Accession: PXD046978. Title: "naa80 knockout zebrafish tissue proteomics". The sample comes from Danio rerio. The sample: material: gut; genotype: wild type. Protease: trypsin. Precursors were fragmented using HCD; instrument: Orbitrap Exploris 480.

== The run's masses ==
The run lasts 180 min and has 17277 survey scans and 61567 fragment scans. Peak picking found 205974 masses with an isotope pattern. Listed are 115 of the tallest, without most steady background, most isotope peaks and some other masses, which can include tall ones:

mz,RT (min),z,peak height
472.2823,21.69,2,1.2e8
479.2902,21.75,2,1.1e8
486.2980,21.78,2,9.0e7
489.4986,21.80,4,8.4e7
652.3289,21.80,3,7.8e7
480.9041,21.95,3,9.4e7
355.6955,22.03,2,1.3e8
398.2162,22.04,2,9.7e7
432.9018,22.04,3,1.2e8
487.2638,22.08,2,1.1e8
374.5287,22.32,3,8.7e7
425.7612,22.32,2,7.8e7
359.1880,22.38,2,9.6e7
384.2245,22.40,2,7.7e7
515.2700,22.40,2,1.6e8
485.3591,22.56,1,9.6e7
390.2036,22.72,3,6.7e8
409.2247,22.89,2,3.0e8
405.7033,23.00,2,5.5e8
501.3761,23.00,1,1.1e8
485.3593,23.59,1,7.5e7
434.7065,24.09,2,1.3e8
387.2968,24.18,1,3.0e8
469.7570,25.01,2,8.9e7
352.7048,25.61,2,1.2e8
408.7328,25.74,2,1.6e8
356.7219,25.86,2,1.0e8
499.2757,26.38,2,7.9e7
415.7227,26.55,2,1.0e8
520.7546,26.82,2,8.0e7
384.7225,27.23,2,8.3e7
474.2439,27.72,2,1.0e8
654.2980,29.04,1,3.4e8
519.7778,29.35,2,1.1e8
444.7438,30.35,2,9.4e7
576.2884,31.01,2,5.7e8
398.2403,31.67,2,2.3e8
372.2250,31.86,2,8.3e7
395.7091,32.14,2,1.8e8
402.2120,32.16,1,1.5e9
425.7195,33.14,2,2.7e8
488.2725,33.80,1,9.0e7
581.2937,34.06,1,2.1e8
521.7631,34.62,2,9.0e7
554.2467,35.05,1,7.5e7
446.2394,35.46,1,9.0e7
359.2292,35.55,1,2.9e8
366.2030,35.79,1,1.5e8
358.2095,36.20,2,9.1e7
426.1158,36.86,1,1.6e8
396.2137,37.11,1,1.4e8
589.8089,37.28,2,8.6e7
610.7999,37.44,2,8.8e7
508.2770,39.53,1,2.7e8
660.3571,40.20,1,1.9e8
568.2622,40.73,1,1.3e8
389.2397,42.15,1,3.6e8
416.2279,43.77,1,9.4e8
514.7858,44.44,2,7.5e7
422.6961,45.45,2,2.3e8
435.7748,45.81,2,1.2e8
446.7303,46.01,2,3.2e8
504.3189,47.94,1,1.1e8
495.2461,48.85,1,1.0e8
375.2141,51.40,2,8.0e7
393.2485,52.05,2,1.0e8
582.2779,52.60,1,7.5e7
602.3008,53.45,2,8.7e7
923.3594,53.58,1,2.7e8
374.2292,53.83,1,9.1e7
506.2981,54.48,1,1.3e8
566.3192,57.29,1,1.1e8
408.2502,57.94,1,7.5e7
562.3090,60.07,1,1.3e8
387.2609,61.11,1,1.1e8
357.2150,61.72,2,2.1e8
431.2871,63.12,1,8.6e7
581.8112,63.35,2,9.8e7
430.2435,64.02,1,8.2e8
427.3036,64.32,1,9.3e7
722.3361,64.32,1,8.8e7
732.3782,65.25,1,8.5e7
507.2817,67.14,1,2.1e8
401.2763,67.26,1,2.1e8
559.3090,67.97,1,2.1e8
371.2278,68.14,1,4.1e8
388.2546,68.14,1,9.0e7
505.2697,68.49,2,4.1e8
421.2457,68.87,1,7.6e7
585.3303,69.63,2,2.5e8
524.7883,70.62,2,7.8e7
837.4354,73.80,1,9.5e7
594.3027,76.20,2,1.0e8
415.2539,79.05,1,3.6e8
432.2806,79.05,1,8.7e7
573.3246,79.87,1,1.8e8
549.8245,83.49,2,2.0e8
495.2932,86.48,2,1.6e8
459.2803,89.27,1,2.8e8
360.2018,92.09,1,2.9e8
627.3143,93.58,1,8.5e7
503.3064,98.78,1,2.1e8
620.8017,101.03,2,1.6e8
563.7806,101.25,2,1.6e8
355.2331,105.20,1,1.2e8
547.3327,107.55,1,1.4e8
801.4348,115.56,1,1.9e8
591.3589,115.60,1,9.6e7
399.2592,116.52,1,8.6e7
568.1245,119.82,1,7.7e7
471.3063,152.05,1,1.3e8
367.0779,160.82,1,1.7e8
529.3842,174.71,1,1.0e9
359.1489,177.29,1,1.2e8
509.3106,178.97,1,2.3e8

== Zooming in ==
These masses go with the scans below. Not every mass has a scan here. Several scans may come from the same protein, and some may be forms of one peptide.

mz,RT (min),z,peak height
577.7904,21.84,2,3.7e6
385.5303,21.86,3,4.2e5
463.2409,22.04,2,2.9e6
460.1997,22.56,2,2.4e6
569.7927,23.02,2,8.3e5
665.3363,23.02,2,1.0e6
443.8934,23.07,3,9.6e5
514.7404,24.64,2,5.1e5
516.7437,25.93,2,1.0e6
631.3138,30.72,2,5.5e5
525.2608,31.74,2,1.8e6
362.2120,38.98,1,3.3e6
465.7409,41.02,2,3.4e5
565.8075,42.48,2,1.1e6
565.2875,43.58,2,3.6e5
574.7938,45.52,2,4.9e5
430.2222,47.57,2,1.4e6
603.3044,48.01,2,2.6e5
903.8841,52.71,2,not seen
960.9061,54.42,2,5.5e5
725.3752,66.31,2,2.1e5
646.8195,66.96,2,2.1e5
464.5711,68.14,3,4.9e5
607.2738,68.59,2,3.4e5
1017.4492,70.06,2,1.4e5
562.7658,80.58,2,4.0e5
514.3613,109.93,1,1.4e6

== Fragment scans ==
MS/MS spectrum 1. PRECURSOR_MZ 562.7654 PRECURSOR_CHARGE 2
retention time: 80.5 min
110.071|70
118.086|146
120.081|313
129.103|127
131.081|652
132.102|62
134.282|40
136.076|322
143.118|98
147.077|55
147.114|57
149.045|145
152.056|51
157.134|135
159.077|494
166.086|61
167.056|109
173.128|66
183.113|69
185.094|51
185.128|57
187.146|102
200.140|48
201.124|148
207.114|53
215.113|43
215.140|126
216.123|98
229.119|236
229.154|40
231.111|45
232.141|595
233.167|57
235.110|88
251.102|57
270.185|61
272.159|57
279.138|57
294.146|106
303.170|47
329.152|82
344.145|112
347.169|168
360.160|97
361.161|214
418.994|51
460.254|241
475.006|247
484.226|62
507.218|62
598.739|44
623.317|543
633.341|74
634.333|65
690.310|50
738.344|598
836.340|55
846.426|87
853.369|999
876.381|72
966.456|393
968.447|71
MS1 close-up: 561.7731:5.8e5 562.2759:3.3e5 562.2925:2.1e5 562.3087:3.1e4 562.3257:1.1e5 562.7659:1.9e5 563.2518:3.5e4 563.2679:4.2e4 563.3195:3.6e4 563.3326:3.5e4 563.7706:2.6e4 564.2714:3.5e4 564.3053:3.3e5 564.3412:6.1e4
Matched peaks: a2 131.081; Y immonium 136.076; int(AL-CO) 157.134; b2 159.077; int(AL) 185.128; int(LD-CO) 201.124; y2-NH3 215.113; int(LD) 229.119; y2 232.141; b3 272.159; int(LDD) 344.145; y3 347.169; y6-NH3++ 361.161; y4 460.254; y5 623.317; y6 738.344; y7-NH3 836.340; y7 853.369; y8 966.456
Suggested sequence: SALDDYLDGR (prob. 99%)
Protein: Superkiller complex protein 3 (skic3, E7F2R1)

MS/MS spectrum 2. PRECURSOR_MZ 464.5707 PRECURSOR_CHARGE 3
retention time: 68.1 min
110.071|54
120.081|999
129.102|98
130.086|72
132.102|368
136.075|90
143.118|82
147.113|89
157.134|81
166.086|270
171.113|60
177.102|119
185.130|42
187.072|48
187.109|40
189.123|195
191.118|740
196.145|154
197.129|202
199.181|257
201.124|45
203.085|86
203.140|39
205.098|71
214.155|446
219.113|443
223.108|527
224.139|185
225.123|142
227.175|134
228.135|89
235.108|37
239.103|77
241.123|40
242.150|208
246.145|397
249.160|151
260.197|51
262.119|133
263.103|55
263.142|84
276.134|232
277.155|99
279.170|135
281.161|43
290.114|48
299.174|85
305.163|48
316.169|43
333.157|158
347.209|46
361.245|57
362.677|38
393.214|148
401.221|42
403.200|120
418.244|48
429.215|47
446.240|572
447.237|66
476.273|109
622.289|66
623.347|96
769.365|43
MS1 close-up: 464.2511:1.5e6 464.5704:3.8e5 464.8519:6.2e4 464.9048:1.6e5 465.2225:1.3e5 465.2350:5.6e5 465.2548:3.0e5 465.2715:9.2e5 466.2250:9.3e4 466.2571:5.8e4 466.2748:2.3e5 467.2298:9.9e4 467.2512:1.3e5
Matched peaks: H immonium 110.071; F immonium 120.081; y1-H2O 129.102; y1-NH3 130.086; y1 147.113; a2 214.155; b2-H2O 224.139; b2-NH3 225.123; b2 242.150; y2 260.197; y3 361.245; y4 476.273; b5 622.289; y5 623.347; b6 769.365
Suggested sequence: LQHENFFDTLK (prob. 99%)
Protein: Glycine dehydrogenase (Decarboxylating), mitochondrial isoform X1 (gldc, A0AC58JHF1)

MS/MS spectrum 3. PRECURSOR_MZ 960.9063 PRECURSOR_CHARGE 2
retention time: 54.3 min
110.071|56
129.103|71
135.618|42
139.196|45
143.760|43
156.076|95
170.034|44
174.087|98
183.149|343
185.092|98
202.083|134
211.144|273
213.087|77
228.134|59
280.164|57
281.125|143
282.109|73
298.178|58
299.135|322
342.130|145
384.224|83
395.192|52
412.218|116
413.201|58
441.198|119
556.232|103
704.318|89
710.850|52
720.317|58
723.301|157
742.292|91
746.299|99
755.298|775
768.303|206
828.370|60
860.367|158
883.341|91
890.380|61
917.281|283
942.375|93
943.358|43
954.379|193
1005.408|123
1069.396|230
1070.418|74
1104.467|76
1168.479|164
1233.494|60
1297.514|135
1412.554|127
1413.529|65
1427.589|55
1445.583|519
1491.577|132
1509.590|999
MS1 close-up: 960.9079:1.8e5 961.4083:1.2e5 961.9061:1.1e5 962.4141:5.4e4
Matched peaks: y1-H2O 129.103; a2 174.087; int(PL-CO) 183.149; int(SP) 185.092; b2 202.083; int(PL) 211.144; int(PD) 213.087; int(SPL-H2O) 280.164; b3-H2O 281.125; b3-NH3 282.109; int(SPL) 298.178; b3 299.135; int(PDE) 342.130; a4 384.224; b4-NH3 395.192; b4 412.218; int(PDEV) 441.198; y13-CH4SO++ 723.301; y13-H2O++ 746.299; y13++ 755.298; y6 768.303; y15-CH4SO++ 828.370; y15++ 860.367; y7 883.341; y8-CH4SO 890.380; y8 954.379; y9-CH4SO 1005.408; y9 1069.396; y10-CH4SO 1104.467; y10 1168.479; y11 1297.514; y12 1412.554; y13-H2O 1491.577; y13 1509.590
Suggested sequence: NSPLPDEVDADSM[+15.9949]EEEK (prob. 99%)
Protein: Chloride intracellular channel protein (clic5b, Q6NXB5)

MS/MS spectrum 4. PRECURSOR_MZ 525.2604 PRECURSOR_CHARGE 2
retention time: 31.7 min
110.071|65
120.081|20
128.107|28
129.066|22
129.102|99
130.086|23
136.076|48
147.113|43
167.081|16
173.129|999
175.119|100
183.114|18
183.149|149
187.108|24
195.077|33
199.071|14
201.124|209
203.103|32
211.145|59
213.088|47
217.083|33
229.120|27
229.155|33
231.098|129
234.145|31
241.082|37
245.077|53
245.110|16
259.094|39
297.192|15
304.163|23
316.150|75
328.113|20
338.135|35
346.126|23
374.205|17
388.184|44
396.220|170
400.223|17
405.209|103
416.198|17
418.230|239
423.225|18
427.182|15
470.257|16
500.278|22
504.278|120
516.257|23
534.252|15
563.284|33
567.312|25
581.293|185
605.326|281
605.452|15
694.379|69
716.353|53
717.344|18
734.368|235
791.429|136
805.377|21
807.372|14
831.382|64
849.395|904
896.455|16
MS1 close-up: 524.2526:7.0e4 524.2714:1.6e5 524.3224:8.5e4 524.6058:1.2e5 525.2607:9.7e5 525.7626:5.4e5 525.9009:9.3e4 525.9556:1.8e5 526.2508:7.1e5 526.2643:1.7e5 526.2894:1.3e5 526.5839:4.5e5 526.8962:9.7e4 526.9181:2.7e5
Matched peaks: a2 173.129; y1 175.119; b2-H2O 183.114; b2 201.124; int(ET-CO) 203.103; int(ET-H2O) 213.088; int(DE-CO) 217.083; int(LD) 229.120; int(ET) 231.098; int(DE) 245.077; y2 304.163; b3 316.150; int(DET-H2O) 328.113; int(DET) 346.126; y3-NH3 388.184; y3 405.209; y7-H2O++ 416.198; b4-H2O 427.182; y4 504.278; precursor-H2O++ 516.257; y5 605.326; y6-H2O 716.353; y6-NH3 717.344; y6 734.368; y7-H2O 831.382; y7 849.395
Suggested sequence: SLDETVTER (prob. 99%)
Protein: Glycine dehydrogenase (Decarboxylating), mitochondrial isoform X1 (gldc, A0AC58JHF1)

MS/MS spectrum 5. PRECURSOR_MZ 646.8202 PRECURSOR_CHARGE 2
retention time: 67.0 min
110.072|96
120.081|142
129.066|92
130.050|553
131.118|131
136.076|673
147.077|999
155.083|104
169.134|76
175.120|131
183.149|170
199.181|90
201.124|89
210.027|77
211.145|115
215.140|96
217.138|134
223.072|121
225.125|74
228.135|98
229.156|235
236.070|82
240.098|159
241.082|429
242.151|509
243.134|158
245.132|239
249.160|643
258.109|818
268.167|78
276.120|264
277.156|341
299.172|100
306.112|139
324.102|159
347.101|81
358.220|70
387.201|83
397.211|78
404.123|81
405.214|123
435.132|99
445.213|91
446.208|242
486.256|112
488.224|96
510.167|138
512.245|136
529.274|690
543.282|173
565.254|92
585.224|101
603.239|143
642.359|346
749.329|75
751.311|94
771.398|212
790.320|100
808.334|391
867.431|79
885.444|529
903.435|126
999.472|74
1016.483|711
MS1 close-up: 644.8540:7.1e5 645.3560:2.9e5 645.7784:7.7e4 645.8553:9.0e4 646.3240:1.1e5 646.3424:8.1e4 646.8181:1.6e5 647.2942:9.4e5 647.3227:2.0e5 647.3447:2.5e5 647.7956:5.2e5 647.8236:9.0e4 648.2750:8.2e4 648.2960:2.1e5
Matched peaks: Y immonium 136.076; y1 175.120; a2 249.160; b2 277.156; y4-NH3 512.245; y4 529.274; y5 642.359; y6 771.398; y7-H2O 867.431; y7 885.444; y8 1016.483
Suggested sequence: YLMNELPQER (prob. 99%)
Protein: Long-chain specific acyl-CoA dehydrogenase, mitochondrial (acadl, Q7ZYX3)

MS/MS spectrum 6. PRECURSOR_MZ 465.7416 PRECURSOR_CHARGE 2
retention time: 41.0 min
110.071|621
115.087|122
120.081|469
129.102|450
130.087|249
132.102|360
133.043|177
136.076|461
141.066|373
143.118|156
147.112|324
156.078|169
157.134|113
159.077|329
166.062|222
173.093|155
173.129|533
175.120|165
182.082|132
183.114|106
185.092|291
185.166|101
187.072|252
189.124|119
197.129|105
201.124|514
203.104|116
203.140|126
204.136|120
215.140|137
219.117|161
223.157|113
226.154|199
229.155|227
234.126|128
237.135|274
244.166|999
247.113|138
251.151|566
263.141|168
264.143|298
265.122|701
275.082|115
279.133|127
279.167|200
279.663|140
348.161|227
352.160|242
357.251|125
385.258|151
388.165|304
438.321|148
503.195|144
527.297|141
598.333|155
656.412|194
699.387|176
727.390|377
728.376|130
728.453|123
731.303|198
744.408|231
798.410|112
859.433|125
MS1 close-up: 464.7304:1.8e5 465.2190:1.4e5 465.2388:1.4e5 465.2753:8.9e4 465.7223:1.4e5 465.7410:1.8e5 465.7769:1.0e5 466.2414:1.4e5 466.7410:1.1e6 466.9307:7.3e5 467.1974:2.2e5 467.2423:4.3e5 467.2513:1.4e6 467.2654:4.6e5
Matched peaks: y1-H2O 129.102; y1-NH3 130.087; C(cam) immonium 133.043; y1 147.112; a2 159.077; b2 187.072; y2-H2O 226.154; y2 244.166; y3 357.251; y6 744.408; y7 859.433
Suggested sequence: ADC[+57.0215]NLLPK (prob. 99%)
Protein: Chloride intracellular channel protein (clic5b, Q6NXB5)

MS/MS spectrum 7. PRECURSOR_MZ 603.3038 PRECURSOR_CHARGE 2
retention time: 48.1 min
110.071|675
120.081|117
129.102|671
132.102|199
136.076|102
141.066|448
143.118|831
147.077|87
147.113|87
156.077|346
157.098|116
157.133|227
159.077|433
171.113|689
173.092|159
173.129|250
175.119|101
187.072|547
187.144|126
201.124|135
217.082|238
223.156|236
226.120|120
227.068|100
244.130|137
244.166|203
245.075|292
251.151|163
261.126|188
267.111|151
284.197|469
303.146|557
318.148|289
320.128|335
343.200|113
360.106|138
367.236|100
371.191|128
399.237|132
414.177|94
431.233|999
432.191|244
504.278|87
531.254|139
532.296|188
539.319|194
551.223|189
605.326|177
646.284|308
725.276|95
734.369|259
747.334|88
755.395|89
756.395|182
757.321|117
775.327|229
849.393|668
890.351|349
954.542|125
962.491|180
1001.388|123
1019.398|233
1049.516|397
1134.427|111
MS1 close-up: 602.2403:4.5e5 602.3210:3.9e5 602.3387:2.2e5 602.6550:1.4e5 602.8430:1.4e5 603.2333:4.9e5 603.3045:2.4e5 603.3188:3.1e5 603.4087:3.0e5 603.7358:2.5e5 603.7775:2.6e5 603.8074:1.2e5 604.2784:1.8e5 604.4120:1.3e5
Compared with scan 4, this peptide measures about 156.09 Da heavier. Recurring here: that scan's y1, y4, y5, y6 and y7.
Matched peaks: a2 129.102; b2 157.098; y1 175.119; b3-H2O 226.120; b3 244.130; y4 504.278; y5 605.326; y6 734.369; y7 849.393; y9 1049.516
Suggested sequence: GVSLDETVTER (prob. 99%)
Protein: Glycine dehydrogenase (Decarboxylating), mitochondrial isoform X1 (gldc, A0AC58JHF1)

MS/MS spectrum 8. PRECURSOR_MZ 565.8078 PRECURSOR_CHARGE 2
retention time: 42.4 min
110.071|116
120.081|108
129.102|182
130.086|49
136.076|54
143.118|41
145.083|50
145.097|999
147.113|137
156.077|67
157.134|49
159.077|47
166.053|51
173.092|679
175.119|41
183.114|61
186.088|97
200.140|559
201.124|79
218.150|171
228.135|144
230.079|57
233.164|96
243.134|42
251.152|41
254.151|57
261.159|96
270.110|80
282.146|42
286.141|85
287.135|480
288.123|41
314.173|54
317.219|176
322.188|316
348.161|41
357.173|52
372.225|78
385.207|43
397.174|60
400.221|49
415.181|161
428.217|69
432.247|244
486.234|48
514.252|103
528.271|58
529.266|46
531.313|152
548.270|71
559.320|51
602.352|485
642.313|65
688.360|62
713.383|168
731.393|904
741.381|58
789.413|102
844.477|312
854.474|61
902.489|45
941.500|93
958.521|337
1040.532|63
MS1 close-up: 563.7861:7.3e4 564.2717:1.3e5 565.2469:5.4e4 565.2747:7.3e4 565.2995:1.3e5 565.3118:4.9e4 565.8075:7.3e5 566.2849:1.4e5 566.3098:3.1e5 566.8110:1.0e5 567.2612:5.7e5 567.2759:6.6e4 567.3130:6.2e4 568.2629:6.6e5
Matched peaks: y1-H2O 129.102; y1-NH3 130.086; a2 145.097; y1 147.113; b2 173.092; int(AN) 186.088; y2-H2O 200.140; y2-NH3 201.124; y2 218.150; int(NI) 228.135; int(IE) 243.134; b3-NH3 270.110; int(AVD) 286.141; b3 287.135; int(IEA) 314.173; y3 317.219; a4 372.225; int(AVDV) 385.207; b4 400.221; int(EAVD) 415.181; int(ANIE) 428.217; y4 432.247; b5 529.266; y5 531.313; y6 602.352; y7-H2O 713.383; y7 731.393; y8 844.477; y9-NH3 941.500; y9 958.521
Suggested sequence: TANIEAVDVAK (prob. 99%)
Protein: Glycine dehydrogenase (Decarboxylating), mitochondrial isoform X1 (gldc, A0AC58JHF1)

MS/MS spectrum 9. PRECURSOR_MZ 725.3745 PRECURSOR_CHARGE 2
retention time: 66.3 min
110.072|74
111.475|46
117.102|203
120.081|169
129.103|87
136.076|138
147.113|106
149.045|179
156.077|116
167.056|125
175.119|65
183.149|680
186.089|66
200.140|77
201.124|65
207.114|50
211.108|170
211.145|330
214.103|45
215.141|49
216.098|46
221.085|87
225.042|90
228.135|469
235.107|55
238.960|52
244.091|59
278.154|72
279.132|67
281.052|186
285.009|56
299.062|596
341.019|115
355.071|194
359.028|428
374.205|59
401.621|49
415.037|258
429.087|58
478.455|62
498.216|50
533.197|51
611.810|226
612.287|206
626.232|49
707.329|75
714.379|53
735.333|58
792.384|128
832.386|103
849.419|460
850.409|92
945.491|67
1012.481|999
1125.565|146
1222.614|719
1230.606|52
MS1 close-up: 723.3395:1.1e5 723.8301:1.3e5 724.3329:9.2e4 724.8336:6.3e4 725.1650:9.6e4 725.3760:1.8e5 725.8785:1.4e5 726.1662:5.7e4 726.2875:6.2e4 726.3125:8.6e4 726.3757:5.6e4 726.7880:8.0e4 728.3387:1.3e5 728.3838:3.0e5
Matched peaks: y1-H2O 129.103; Y immonium 136.076; y1 147.113; int(PI-CO) 183.149; a2 200.140; b2-NH3 211.108; int(PI) 211.145; int(TN) 216.098; b2 228.135; y2 278.154; y11++ 611.810; y8-NH3 832.386; y8 849.419; y9 1012.481; y10 1125.565; y11 1222.614
Suggested sequence: VQPIYGGTNEIMK (prob. 99%)
Protein: Long-chain specific acyl-CoA dehydrogenase, mitochondrial (acadl, Q7ZYX3)

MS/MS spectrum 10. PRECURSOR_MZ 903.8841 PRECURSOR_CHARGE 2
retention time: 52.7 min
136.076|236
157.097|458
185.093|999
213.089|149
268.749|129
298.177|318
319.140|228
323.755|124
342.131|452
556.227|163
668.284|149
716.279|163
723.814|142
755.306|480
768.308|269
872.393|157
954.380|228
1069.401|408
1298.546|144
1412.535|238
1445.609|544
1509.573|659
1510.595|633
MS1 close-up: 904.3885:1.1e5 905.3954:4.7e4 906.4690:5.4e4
Compared with scan 3, the neutral mass is about 114.04 Da lighter. Shared peaks include scan 3's y6, y8, y9, y12, y13 and y13++. Shifted by that mass: that scan's b3 to 185.093 (b2 here), b4 to 298.177 (b3 here).
Matched peaks: a2 157.097; b2 185.093; int(PD) 213.089; b3 298.177; int(PDE) 342.131; int(PDEVD) 556.227; y13++ 755.306; y6 768.308; y8 954.380; y9 1069.401; y12 1412.535; y13 1509.573
Suggested sequence: SPLPDEVDADSM[+15.9949]EEEK (prob. 90%)
Protein: Chloride intracellular channel protein (clic5b, Q6NXB5)

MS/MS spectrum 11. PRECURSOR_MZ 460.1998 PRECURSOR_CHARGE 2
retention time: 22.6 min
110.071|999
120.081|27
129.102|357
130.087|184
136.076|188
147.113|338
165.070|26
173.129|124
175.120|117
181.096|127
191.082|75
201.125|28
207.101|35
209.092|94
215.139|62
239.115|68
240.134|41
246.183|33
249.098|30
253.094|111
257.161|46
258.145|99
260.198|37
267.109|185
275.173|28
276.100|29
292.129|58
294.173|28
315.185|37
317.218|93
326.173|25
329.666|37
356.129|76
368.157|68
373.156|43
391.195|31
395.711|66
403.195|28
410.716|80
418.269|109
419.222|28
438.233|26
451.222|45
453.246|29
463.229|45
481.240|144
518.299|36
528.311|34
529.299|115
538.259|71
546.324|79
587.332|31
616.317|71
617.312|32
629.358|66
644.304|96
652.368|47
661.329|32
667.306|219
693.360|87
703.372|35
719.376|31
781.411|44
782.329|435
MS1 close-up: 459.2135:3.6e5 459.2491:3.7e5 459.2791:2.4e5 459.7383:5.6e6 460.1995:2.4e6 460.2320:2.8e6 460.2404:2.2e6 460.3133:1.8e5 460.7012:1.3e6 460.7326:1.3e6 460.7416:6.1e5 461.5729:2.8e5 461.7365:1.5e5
Matched peaks: H immonium 110.071; F immonium 120.081; y1 175.120; b2 253.094; y3 391.195; y4 538.259; y5 667.306; y6 782.329
Suggested sequence: HDEFSER (prob. 95%)
Protein: Glycine dehydrogenase (Decarboxylating), mitochondrial isoform X1 (gldc, A0AC58JHF1)

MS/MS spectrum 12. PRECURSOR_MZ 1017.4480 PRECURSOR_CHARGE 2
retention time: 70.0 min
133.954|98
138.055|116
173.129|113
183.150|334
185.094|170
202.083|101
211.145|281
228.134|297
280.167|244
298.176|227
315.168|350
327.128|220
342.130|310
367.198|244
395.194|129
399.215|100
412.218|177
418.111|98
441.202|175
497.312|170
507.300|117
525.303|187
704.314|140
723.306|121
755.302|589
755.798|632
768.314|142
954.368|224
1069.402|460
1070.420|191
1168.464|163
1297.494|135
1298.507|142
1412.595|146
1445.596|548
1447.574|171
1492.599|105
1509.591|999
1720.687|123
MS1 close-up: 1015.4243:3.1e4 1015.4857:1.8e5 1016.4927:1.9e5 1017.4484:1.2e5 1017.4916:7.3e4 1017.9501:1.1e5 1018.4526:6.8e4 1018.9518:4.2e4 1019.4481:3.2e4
Compared with scan 3, the neutral mass is about 113.08 Da heavier. Shared peaks include scan 3's y6, y8, y9, y10, y11, y13 and y13++. Shifted by that mass: that scan's b2 to 315.168 (b3 here), b3 to 412.218 (b4 here), b4 to 525.303 (b5 here).
Matched peaks: int(PL-CO) 183.150; int(SP) 185.094; int(NS) 202.083; int(PL) 211.145; b2 228.134; int(SPL-H2O) 280.167; int(SPL) 298.176; b3 315.168; int(PDE) 342.130; b4-NH3 395.194; b4 412.218; int(PDEV) 441.202; a5 497.312; b5-H2O 507.300; b5 525.303; y6-CH4SO 704.314; y13++ 755.302; y13++ iso1 755.798; y6 768.314; y8 954.368; y9 1069.402; y10 1168.464; y11 1297.494; y11 iso1 1298.507; y13-CH4SO 1445.596; y13 1509.591
Suggested sequence: LNSPLPDEVDADSM[+15.9949]EEEK (prob. 99%)
Protein: Chloride intracellular channel protein (clic5b, Q6NXB5)

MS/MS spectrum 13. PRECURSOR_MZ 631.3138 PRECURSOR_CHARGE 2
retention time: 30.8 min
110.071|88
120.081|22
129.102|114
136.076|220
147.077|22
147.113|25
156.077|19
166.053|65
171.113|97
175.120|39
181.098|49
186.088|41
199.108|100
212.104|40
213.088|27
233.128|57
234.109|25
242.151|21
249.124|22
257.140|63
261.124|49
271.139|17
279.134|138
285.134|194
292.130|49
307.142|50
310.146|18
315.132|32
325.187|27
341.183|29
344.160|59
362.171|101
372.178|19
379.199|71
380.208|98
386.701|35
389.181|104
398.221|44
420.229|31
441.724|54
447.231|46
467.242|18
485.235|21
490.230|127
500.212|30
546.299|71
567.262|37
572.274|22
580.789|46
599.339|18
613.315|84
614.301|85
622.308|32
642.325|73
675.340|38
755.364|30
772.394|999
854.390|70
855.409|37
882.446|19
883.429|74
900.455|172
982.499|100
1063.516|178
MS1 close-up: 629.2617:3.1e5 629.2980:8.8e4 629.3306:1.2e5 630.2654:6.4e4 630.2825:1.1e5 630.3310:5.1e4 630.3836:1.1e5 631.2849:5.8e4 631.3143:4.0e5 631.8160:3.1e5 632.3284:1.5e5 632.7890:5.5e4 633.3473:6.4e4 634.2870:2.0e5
Matched peaks: Y immonium 136.076; a2 171.113; y1 175.120; b2-H2O 181.098; int(QG) 186.088; b2 199.108; int(PY-CO) 233.128; int(PY) 261.124; int(YQ) 292.130; b3-H2O 344.160; b3 362.171; y7++ 386.701; int(PYQ) 389.181; y8-H2O++ 441.724; y4 447.231; b4 490.230; y5 546.299; y10-NH3++ 572.274; y10++ 580.789; precursor-H2O++ 622.308; y6 675.340; y7-NH3 755.364; y7 772.394; y8-H2O 882.446; y8-NH3 883.429; y8 900.455; y9 1063.516
Suggested sequence: TPYQPEVSQGR (prob. 99%)
Protein: Glycine dehydrogenase (Decarboxylating), mitochondrial isoform X1 (gldc, A0AC58JHF1)

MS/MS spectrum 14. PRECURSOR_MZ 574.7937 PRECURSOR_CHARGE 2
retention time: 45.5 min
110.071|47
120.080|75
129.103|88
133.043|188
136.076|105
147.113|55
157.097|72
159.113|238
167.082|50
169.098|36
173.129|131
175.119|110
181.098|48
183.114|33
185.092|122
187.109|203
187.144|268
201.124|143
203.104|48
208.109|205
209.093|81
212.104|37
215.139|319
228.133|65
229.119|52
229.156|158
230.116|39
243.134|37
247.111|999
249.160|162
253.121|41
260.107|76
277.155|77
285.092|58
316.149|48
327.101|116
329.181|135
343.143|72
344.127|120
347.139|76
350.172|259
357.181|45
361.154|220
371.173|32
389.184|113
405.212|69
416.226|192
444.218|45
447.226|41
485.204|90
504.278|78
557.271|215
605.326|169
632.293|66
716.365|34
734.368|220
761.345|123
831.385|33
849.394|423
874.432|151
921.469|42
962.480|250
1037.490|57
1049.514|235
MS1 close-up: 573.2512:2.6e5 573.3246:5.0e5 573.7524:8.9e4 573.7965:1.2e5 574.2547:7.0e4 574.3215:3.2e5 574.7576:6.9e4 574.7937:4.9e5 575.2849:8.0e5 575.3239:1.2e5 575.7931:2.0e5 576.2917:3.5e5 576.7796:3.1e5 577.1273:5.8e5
Relative to scan 7, this peptide measures about 57.02 Da lighter. The peaks in common include scan 7's y1, y4, y5, y6, y7 and y9. Moved by the same mass: that scan's b3 to 187.109 (b2 here).
Matched peaks: a2 159.113; b2-H2O 169.098; y1 175.119; b2 187.109; int(SLD) 316.149; y3 405.212; y4 504.278; y5 605.326; y6-H2O 716.365; y6 734.368; y7-H2O 831.385; y7 849.394; y8 962.480; y9 1049.514
Suggested sequence: VSLDETVTER (prob. 99%)
Protein: Glycine dehydrogenase (Decarboxylating), mitochondrial isoform X1 (gldc, A0AC58JHF1)

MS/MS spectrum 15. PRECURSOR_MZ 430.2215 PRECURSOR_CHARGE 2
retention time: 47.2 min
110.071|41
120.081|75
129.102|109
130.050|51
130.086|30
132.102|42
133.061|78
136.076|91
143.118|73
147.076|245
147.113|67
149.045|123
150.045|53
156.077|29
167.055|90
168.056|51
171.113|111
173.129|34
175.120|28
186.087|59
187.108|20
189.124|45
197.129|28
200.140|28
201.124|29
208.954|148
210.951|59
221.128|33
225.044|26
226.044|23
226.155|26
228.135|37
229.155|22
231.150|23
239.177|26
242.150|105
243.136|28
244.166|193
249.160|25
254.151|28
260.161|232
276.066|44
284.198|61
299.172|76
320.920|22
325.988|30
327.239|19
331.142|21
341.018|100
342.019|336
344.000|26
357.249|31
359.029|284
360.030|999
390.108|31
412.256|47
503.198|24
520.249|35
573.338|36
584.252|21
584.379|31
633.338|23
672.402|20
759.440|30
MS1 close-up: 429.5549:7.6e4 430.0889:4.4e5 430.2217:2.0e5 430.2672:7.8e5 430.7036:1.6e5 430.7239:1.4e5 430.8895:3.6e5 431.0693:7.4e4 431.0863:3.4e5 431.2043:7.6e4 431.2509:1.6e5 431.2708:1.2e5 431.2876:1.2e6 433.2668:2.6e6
Against scan 6, this peptide measures about 71.04 Da lighter. The peaks in common include that scan's y1, y2 and y3.
Matched peaks: y1-H2O 129.102; y1-NH3 130.086; y1 147.113; y2-H2O 226.155; y2 244.166; b2 276.066; y3 357.249; b3 390.108; b4 503.198; y5 584.379
Suggested sequence: DC[+57.0215]NLLPK (prob. 65%)
Protein: Chloride intracellular channel protein (clic5b, Q6NXB5), if the peptide is right

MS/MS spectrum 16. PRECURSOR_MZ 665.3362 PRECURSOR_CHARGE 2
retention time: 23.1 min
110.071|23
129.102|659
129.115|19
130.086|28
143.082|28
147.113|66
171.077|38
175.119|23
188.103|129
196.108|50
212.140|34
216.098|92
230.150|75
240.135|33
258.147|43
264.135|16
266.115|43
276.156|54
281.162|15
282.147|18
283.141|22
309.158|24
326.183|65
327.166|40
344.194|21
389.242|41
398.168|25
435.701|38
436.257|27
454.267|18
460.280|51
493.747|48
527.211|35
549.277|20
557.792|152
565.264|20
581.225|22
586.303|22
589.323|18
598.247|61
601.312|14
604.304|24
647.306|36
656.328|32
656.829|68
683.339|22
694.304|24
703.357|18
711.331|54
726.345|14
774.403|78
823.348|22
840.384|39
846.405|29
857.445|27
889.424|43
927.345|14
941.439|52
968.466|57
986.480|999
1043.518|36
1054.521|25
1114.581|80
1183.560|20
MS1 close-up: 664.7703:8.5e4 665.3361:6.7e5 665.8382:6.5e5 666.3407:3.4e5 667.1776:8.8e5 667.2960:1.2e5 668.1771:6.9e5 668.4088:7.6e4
Matched peaks: y1-H2O 129.102; y1-NH3 130.086; y1 147.113; a2 188.103; int(TK-H2O) 212.140; b2 216.098; int(TK) 230.150; y2-H2O 258.147; y2 276.156; b3-H2O 326.183; b3-NH3 327.166; b3 344.194; y3 389.242; int(PDAN) 398.168; b8++ 435.701; y4 460.280; y9++ 493.747; int(PDANE) 527.211; y10-NH3++ 549.277; y10++ 557.792; y5 589.323; int(PDANEA) 598.247; precursor-H2O++ 656.328; precursor-NH3++ 656.829; y6 703.357; y7 774.403; y8 889.424; b9 941.439; y9-H2O 968.466; y9 986.480; b10 1054.521; y10 1114.581; b11 1183.560
Suggested sequence: NTKPDANEALEK (prob. 99%)
Protein: Chloride intracellular channel protein (clic5b, Q6NXB5)

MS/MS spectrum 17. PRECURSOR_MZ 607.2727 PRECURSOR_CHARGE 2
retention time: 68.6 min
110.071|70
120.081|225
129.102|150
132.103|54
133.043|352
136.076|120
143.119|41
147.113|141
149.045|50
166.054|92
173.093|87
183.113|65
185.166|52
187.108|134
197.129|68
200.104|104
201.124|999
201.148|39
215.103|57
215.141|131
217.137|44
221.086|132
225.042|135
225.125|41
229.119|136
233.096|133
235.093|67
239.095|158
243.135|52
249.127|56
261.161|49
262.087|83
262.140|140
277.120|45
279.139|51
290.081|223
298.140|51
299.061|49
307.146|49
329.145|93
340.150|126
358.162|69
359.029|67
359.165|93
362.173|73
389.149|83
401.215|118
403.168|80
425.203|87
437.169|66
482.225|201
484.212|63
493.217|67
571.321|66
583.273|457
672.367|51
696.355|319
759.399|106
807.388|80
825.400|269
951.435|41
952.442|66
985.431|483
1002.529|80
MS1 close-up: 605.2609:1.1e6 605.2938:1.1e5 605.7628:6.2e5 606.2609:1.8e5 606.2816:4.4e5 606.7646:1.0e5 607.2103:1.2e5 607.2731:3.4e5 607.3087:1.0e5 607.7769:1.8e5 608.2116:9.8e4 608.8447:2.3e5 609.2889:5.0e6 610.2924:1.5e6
Matched peaks: y1-H2O 129.102; C(cam) immonium 133.043; Y immonium 136.076; y1 147.113; int(IT-H2O) 197.129; a2 201.124; int(IT) 215.141; int(EI-H2O) 225.125; b2 229.119; int(EI) 243.135; int(C[+57.0215]E-CO) 262.087; y2 262.140; int(C[+57.0215]E) 290.081; b3 389.149; int(LC[+57.0215]E) 403.168; y3 425.203; int(TGYD) 437.169; y4 482.225; y8-H2O++ 484.212; y8++ 493.217; y5 583.273; y6 696.355; y7-H2O 807.388; y7 825.400; y8 985.431
Suggested sequence: DLC[+57.0215]EITGYDK (prob. 99%)
Protein: Glycine dehydrogenase (Decarboxylating), mitochondrial isoform X1 (gldc, A0AC58JHF1)

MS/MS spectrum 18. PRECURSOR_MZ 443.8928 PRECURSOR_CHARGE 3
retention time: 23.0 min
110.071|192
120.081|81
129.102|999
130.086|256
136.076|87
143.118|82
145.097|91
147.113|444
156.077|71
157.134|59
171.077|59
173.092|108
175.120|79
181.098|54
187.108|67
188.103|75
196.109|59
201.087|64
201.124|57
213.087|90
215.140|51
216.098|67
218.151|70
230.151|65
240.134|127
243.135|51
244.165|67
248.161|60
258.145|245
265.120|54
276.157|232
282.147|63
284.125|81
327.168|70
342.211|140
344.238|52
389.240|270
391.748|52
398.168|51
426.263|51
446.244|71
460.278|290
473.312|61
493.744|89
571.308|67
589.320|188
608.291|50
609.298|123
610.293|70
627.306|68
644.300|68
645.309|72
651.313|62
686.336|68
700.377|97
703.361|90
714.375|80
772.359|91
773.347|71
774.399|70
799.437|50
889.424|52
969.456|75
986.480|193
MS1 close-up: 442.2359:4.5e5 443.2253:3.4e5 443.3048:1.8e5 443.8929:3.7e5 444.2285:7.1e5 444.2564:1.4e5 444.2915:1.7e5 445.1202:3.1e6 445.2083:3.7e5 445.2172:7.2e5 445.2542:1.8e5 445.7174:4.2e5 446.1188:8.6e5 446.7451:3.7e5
Same neutral mass as scan 16, in a different charge state and at about the same time. Recurring here: that scan's y3, y4, y5, y6, y7, y8, y9 and y9++.
Matched peaks: y1-H2O 129.102; y1-NH3 130.086; y1 147.113; int(EA-CO) 173.092; a2 188.103; int(EA) 201.087; int(PD) 213.087; int(LE-CO) 215.140; b2 216.098; int(TK) 230.151; int(LE) 243.135; y2-H2O 258.145; y2 276.157; int(PDA) 284.125; b3-NH3 327.168; y3 389.240; int(PDAN) 398.168; y4 460.278; y9++ 493.744; y5-H2O 571.308; y5 589.320; b6-H2O 609.298; b6 627.306; y6-NH3 686.336; y6 703.361; y7 774.399; y8 889.424; y9-NH3 969.456; y9 986.480
Suggested sequence: NTKPDANEALEK (prob. 99%)
Protein: Chloride intracellular channel protein (clic5b, Q6NXB5)

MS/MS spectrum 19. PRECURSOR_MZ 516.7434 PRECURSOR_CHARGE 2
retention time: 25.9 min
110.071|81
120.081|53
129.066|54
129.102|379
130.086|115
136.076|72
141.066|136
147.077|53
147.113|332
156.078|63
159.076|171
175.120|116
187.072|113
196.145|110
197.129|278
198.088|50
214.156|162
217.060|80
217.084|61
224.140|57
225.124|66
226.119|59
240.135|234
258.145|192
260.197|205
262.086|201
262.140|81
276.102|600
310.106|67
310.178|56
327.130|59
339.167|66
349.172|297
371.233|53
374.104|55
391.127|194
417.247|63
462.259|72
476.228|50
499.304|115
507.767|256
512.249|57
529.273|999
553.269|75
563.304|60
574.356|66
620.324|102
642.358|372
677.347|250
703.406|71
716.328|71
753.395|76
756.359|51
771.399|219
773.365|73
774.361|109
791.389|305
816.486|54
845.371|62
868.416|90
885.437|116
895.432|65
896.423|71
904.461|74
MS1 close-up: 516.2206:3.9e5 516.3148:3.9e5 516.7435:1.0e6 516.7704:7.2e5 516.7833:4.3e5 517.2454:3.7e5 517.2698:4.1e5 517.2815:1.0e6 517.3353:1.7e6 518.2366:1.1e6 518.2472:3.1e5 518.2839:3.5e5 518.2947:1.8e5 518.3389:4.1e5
Compared with scan 5, this peptide measures about 260.15 Da lighter. Recurring here: that scan's y1, y4, y5, y6 and y7.
Matched peaks: y1 175.120; b2-CH4SO 198.088; b2 262.086; b3-CH4SO 327.130; b3-NH3 374.104; b3 391.127; y4-NH3 512.249; y4 529.273; y5 642.358; y6-H2O 753.395; y6 771.399; y7-NH3 868.416; y7 885.437
Suggested sequence: M[+15.9949]NELPQER (prob. 99%)
Protein: Long-chain specific acyl-CoA dehydrogenase, mitochondrial (acadl, Q7ZYX3)

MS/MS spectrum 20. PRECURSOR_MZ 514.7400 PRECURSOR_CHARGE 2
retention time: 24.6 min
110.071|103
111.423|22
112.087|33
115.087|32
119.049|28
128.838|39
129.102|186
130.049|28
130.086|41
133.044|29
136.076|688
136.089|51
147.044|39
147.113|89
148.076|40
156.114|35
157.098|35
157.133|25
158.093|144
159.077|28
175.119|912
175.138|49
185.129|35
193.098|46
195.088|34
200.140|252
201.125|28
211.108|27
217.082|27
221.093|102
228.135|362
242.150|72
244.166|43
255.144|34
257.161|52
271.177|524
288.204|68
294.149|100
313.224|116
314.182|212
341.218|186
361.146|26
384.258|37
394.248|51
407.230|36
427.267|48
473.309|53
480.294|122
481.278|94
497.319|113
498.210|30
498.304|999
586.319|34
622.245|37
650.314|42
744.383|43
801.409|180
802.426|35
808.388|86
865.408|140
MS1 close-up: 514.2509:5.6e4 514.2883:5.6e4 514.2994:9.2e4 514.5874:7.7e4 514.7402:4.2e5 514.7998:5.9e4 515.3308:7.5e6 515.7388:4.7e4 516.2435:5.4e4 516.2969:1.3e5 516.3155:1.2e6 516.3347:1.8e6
Matched peaks: y1-H2O 129.102; y1-NH3 130.086; Y immonium 136.076; y1 147.113; a2 193.098; b2 221.093; y2 294.149; b4-H2O 361.146; y3 407.230; y5-CH4SO 586.319; b6 622.245; y5 650.314; y8-CH4SO 801.409; y7 808.388; y8 865.408
Suggested sequence: YGGTNEIM[+15.9949]K (prob. 90%)
Protein: Long-chain specific acyl-CoA dehydrogenase, mitochondrial (acadl, Q7ZYX3)

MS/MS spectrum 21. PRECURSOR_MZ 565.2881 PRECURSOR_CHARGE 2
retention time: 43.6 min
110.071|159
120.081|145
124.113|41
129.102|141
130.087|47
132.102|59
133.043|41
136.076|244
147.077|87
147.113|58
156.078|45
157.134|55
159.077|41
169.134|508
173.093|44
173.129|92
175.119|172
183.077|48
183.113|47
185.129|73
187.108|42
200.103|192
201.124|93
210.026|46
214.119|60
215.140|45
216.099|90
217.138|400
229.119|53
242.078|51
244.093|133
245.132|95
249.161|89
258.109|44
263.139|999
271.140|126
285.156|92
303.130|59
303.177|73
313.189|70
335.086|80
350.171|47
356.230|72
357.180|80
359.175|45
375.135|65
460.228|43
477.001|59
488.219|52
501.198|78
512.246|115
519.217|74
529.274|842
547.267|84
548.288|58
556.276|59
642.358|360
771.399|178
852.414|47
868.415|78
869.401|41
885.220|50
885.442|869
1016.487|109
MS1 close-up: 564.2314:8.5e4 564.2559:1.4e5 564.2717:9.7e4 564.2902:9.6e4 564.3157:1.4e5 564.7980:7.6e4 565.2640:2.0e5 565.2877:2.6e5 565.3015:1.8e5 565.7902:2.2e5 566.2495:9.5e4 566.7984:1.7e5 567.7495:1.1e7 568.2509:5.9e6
Against scan 5, this peptide measures about 163.06 Da lighter. Shared peaks include that scan's y1, y4, y5, y6, y7 and y8.
Matched peaks: y1 175.119; a2 217.138; b2 245.132; int(NEL) 357.180; b3 359.175; int(MNE) 375.135; b4 488.219; y4-NH3 512.246; y4 529.274; y5 642.358; y6 771.399; y7-NH3 868.415; y7 885.442; y8 1016.487
Suggested sequence: LMNELPQER (prob. 99%)
Protein: Long-chain specific acyl-CoA dehydrogenase, mitochondrial (acadl, Q7ZYX3)

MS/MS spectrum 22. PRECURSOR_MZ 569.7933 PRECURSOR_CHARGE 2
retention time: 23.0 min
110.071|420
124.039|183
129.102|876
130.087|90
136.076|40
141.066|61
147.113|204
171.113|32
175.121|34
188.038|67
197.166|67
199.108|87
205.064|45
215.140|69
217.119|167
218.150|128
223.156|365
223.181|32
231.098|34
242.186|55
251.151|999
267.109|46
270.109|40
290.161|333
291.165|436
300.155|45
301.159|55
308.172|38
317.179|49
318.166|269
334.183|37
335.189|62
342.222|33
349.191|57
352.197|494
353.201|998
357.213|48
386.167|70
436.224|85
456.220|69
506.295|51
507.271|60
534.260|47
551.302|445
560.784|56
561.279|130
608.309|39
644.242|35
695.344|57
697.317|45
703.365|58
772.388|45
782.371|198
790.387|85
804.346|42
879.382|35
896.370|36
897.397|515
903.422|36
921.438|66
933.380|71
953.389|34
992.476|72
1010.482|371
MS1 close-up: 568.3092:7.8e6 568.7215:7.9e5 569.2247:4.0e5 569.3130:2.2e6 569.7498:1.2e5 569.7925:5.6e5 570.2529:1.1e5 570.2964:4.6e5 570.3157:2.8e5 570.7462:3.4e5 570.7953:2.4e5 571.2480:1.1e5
Matched peaks: y1-H2O 129.102; y1-NH3 130.087; y1 147.113; y2 218.150; b2 242.186; y3 349.191; b3 357.213; y4 436.224; precursor-H2O++ 560.784; precursor-NH3++ 561.279; y6 608.309; y7 695.344; b7 703.365; b8-H2O 772.388; y8 782.371; b8 790.387; y9-H2O 879.382; y9 897.397; b9-H2O 903.422; b9 921.438; b10 992.476; y10 1010.482
Suggested sequence: KLDSSTASMAK (prob. 99%)
Protein: Long-chain specific acyl-CoA dehydrogenase, mitochondrial (acadl, Q7ZYX3)

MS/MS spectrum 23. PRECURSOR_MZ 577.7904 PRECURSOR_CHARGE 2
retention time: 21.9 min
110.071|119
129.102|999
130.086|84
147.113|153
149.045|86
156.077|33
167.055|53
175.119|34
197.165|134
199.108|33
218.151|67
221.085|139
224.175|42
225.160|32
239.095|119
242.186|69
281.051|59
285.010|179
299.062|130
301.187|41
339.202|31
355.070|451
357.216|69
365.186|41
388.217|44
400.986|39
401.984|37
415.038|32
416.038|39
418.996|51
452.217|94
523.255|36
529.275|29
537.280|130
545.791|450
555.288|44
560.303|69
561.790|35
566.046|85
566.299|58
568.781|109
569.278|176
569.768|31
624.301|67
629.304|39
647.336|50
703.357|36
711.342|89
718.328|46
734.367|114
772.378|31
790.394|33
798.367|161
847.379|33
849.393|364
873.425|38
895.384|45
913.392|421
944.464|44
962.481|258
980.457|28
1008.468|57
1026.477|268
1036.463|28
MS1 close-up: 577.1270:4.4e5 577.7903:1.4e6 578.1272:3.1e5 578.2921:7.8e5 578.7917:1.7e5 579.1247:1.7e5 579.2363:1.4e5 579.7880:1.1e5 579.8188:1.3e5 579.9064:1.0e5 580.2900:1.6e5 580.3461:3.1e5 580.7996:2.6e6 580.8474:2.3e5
Relative to scan 22, the neutral mass is about 15.99 Da heavier. Recurring here: scan 22's b2, b3, b7, b8, y1 and y2. Shifted by that mass: scan 22's b10 to 1008.468, y3 to 365.186, y4 to 452.217, y6 to 624.301, y7 to 711.342.
Matched peaks: y1-H2O 129.102; y1-NH3 130.086; y1 147.113; y2 218.151; b2-H2O 224.175; b2-NH3 225.160; b2 242.186; y3-CH4SO 301.187; b3-H2O 339.202; b3 357.216; y3 365.186; y4-CH4SO 388.217; y4 452.217; y5 523.255; precursor-CH4SO++ 545.791; y6-CH4SO 560.303; precursor-H2O++ 568.781; precursor-NH3++ 569.278; y6 624.301; y7-CH4SO 647.336; b7 703.357; y7 711.342; y8-CH4SO 734.367; b8-H2O 772.378; b8 790.394; y8 798.367; y9-CH4SO 849.393; y9-H2O 895.384; y9 913.392; b10-CH4SO 944.464; y10-CH4SO 962.481; b10 1008.468; y10 1026.477
Suggested sequence: KLDSSTASM[+15.9949]AK (prob. 99%)
Protein: Long-chain specific acyl-CoA dehydrogenase, mitochondrial (acadl, Q7ZYX3)

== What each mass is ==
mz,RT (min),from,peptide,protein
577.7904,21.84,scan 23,KLDSSTASM[+15.9949]AK,acadl
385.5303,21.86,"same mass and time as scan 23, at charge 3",KLDSSTASM[+15.9949]AK,acadl
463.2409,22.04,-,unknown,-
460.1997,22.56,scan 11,HDEFSER,gldc
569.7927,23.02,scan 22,KLDSSTASMAK,acadl
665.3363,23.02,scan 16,NTKPDANEALEK,clic5b
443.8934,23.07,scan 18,NTKPDANEALEK,clic5b
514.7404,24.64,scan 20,YGGTNEIM[+15.9949]K,acadl
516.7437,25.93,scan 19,M[+15.9949]NELPQER,acadl
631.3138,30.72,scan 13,TPYQPEVSQGR,gldc
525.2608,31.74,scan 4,SLDETVTER,gldc
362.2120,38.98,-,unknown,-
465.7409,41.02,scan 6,ADC[+57.0215]NLLPK,clic5b
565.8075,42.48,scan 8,TANIEAVDVAK,gldc
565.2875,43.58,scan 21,LMNELPQER,acadl
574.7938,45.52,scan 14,VSLDETVTER,gldc
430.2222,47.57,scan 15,DC[+57.0215]NLLPK (uncertain),"clic5b, if the peptide is right"
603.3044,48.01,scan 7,GVSLDETVTER,gldc
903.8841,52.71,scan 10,SPLPDEVDADSM[+15.9949]EEEK,clic5b
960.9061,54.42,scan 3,NSPLPDEVDADSM[+15.9949]EEEK,clic5b
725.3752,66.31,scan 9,VQPIYGGTNEIMK,acadl
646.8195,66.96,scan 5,YLMNELPQER,acadl
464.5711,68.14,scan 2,LQHENFFDTLK,gldc
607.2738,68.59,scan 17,DLC[+57.0215]EITGYDK,gldc
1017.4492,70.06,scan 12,LNSPLPDEVDADSM[+15.9949]EEEK,clic5b
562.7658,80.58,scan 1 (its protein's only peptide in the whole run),SALDDYLDGR,skic3 (rests on one peptide)
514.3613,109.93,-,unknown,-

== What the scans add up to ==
- Scans 2, 4, 7, 8, 11, 13, 14 and 17: 8 peptides of Glycine dehydrogenase (Decarboxylating), mitochondrial isoform X1 (gldc, A0AC58JHF1). These scans cover residues 67-73, 169-179, 436-446, 476-486, 608-617 and 880-890 of its 1025 residues.
- Scans 3, 6, 10, 12, 16 and 18: 5 peptides of Chloride intracellular channel protein (clic5b, Q6NXB5). These scans cover residues 286-297, 310-327 and 342-349 of its 408 residues. Scan 15 may belong here too.
- Scans 5, 9, 19, 20, 21, 22 and 23: 6 peptides of Long-chain specific acyl-CoA dehydrogenase, mitochondrial (acadl, Q7ZYX3). These scans cover residues 295-304, 371-381 and 419-431 of its 442 residues.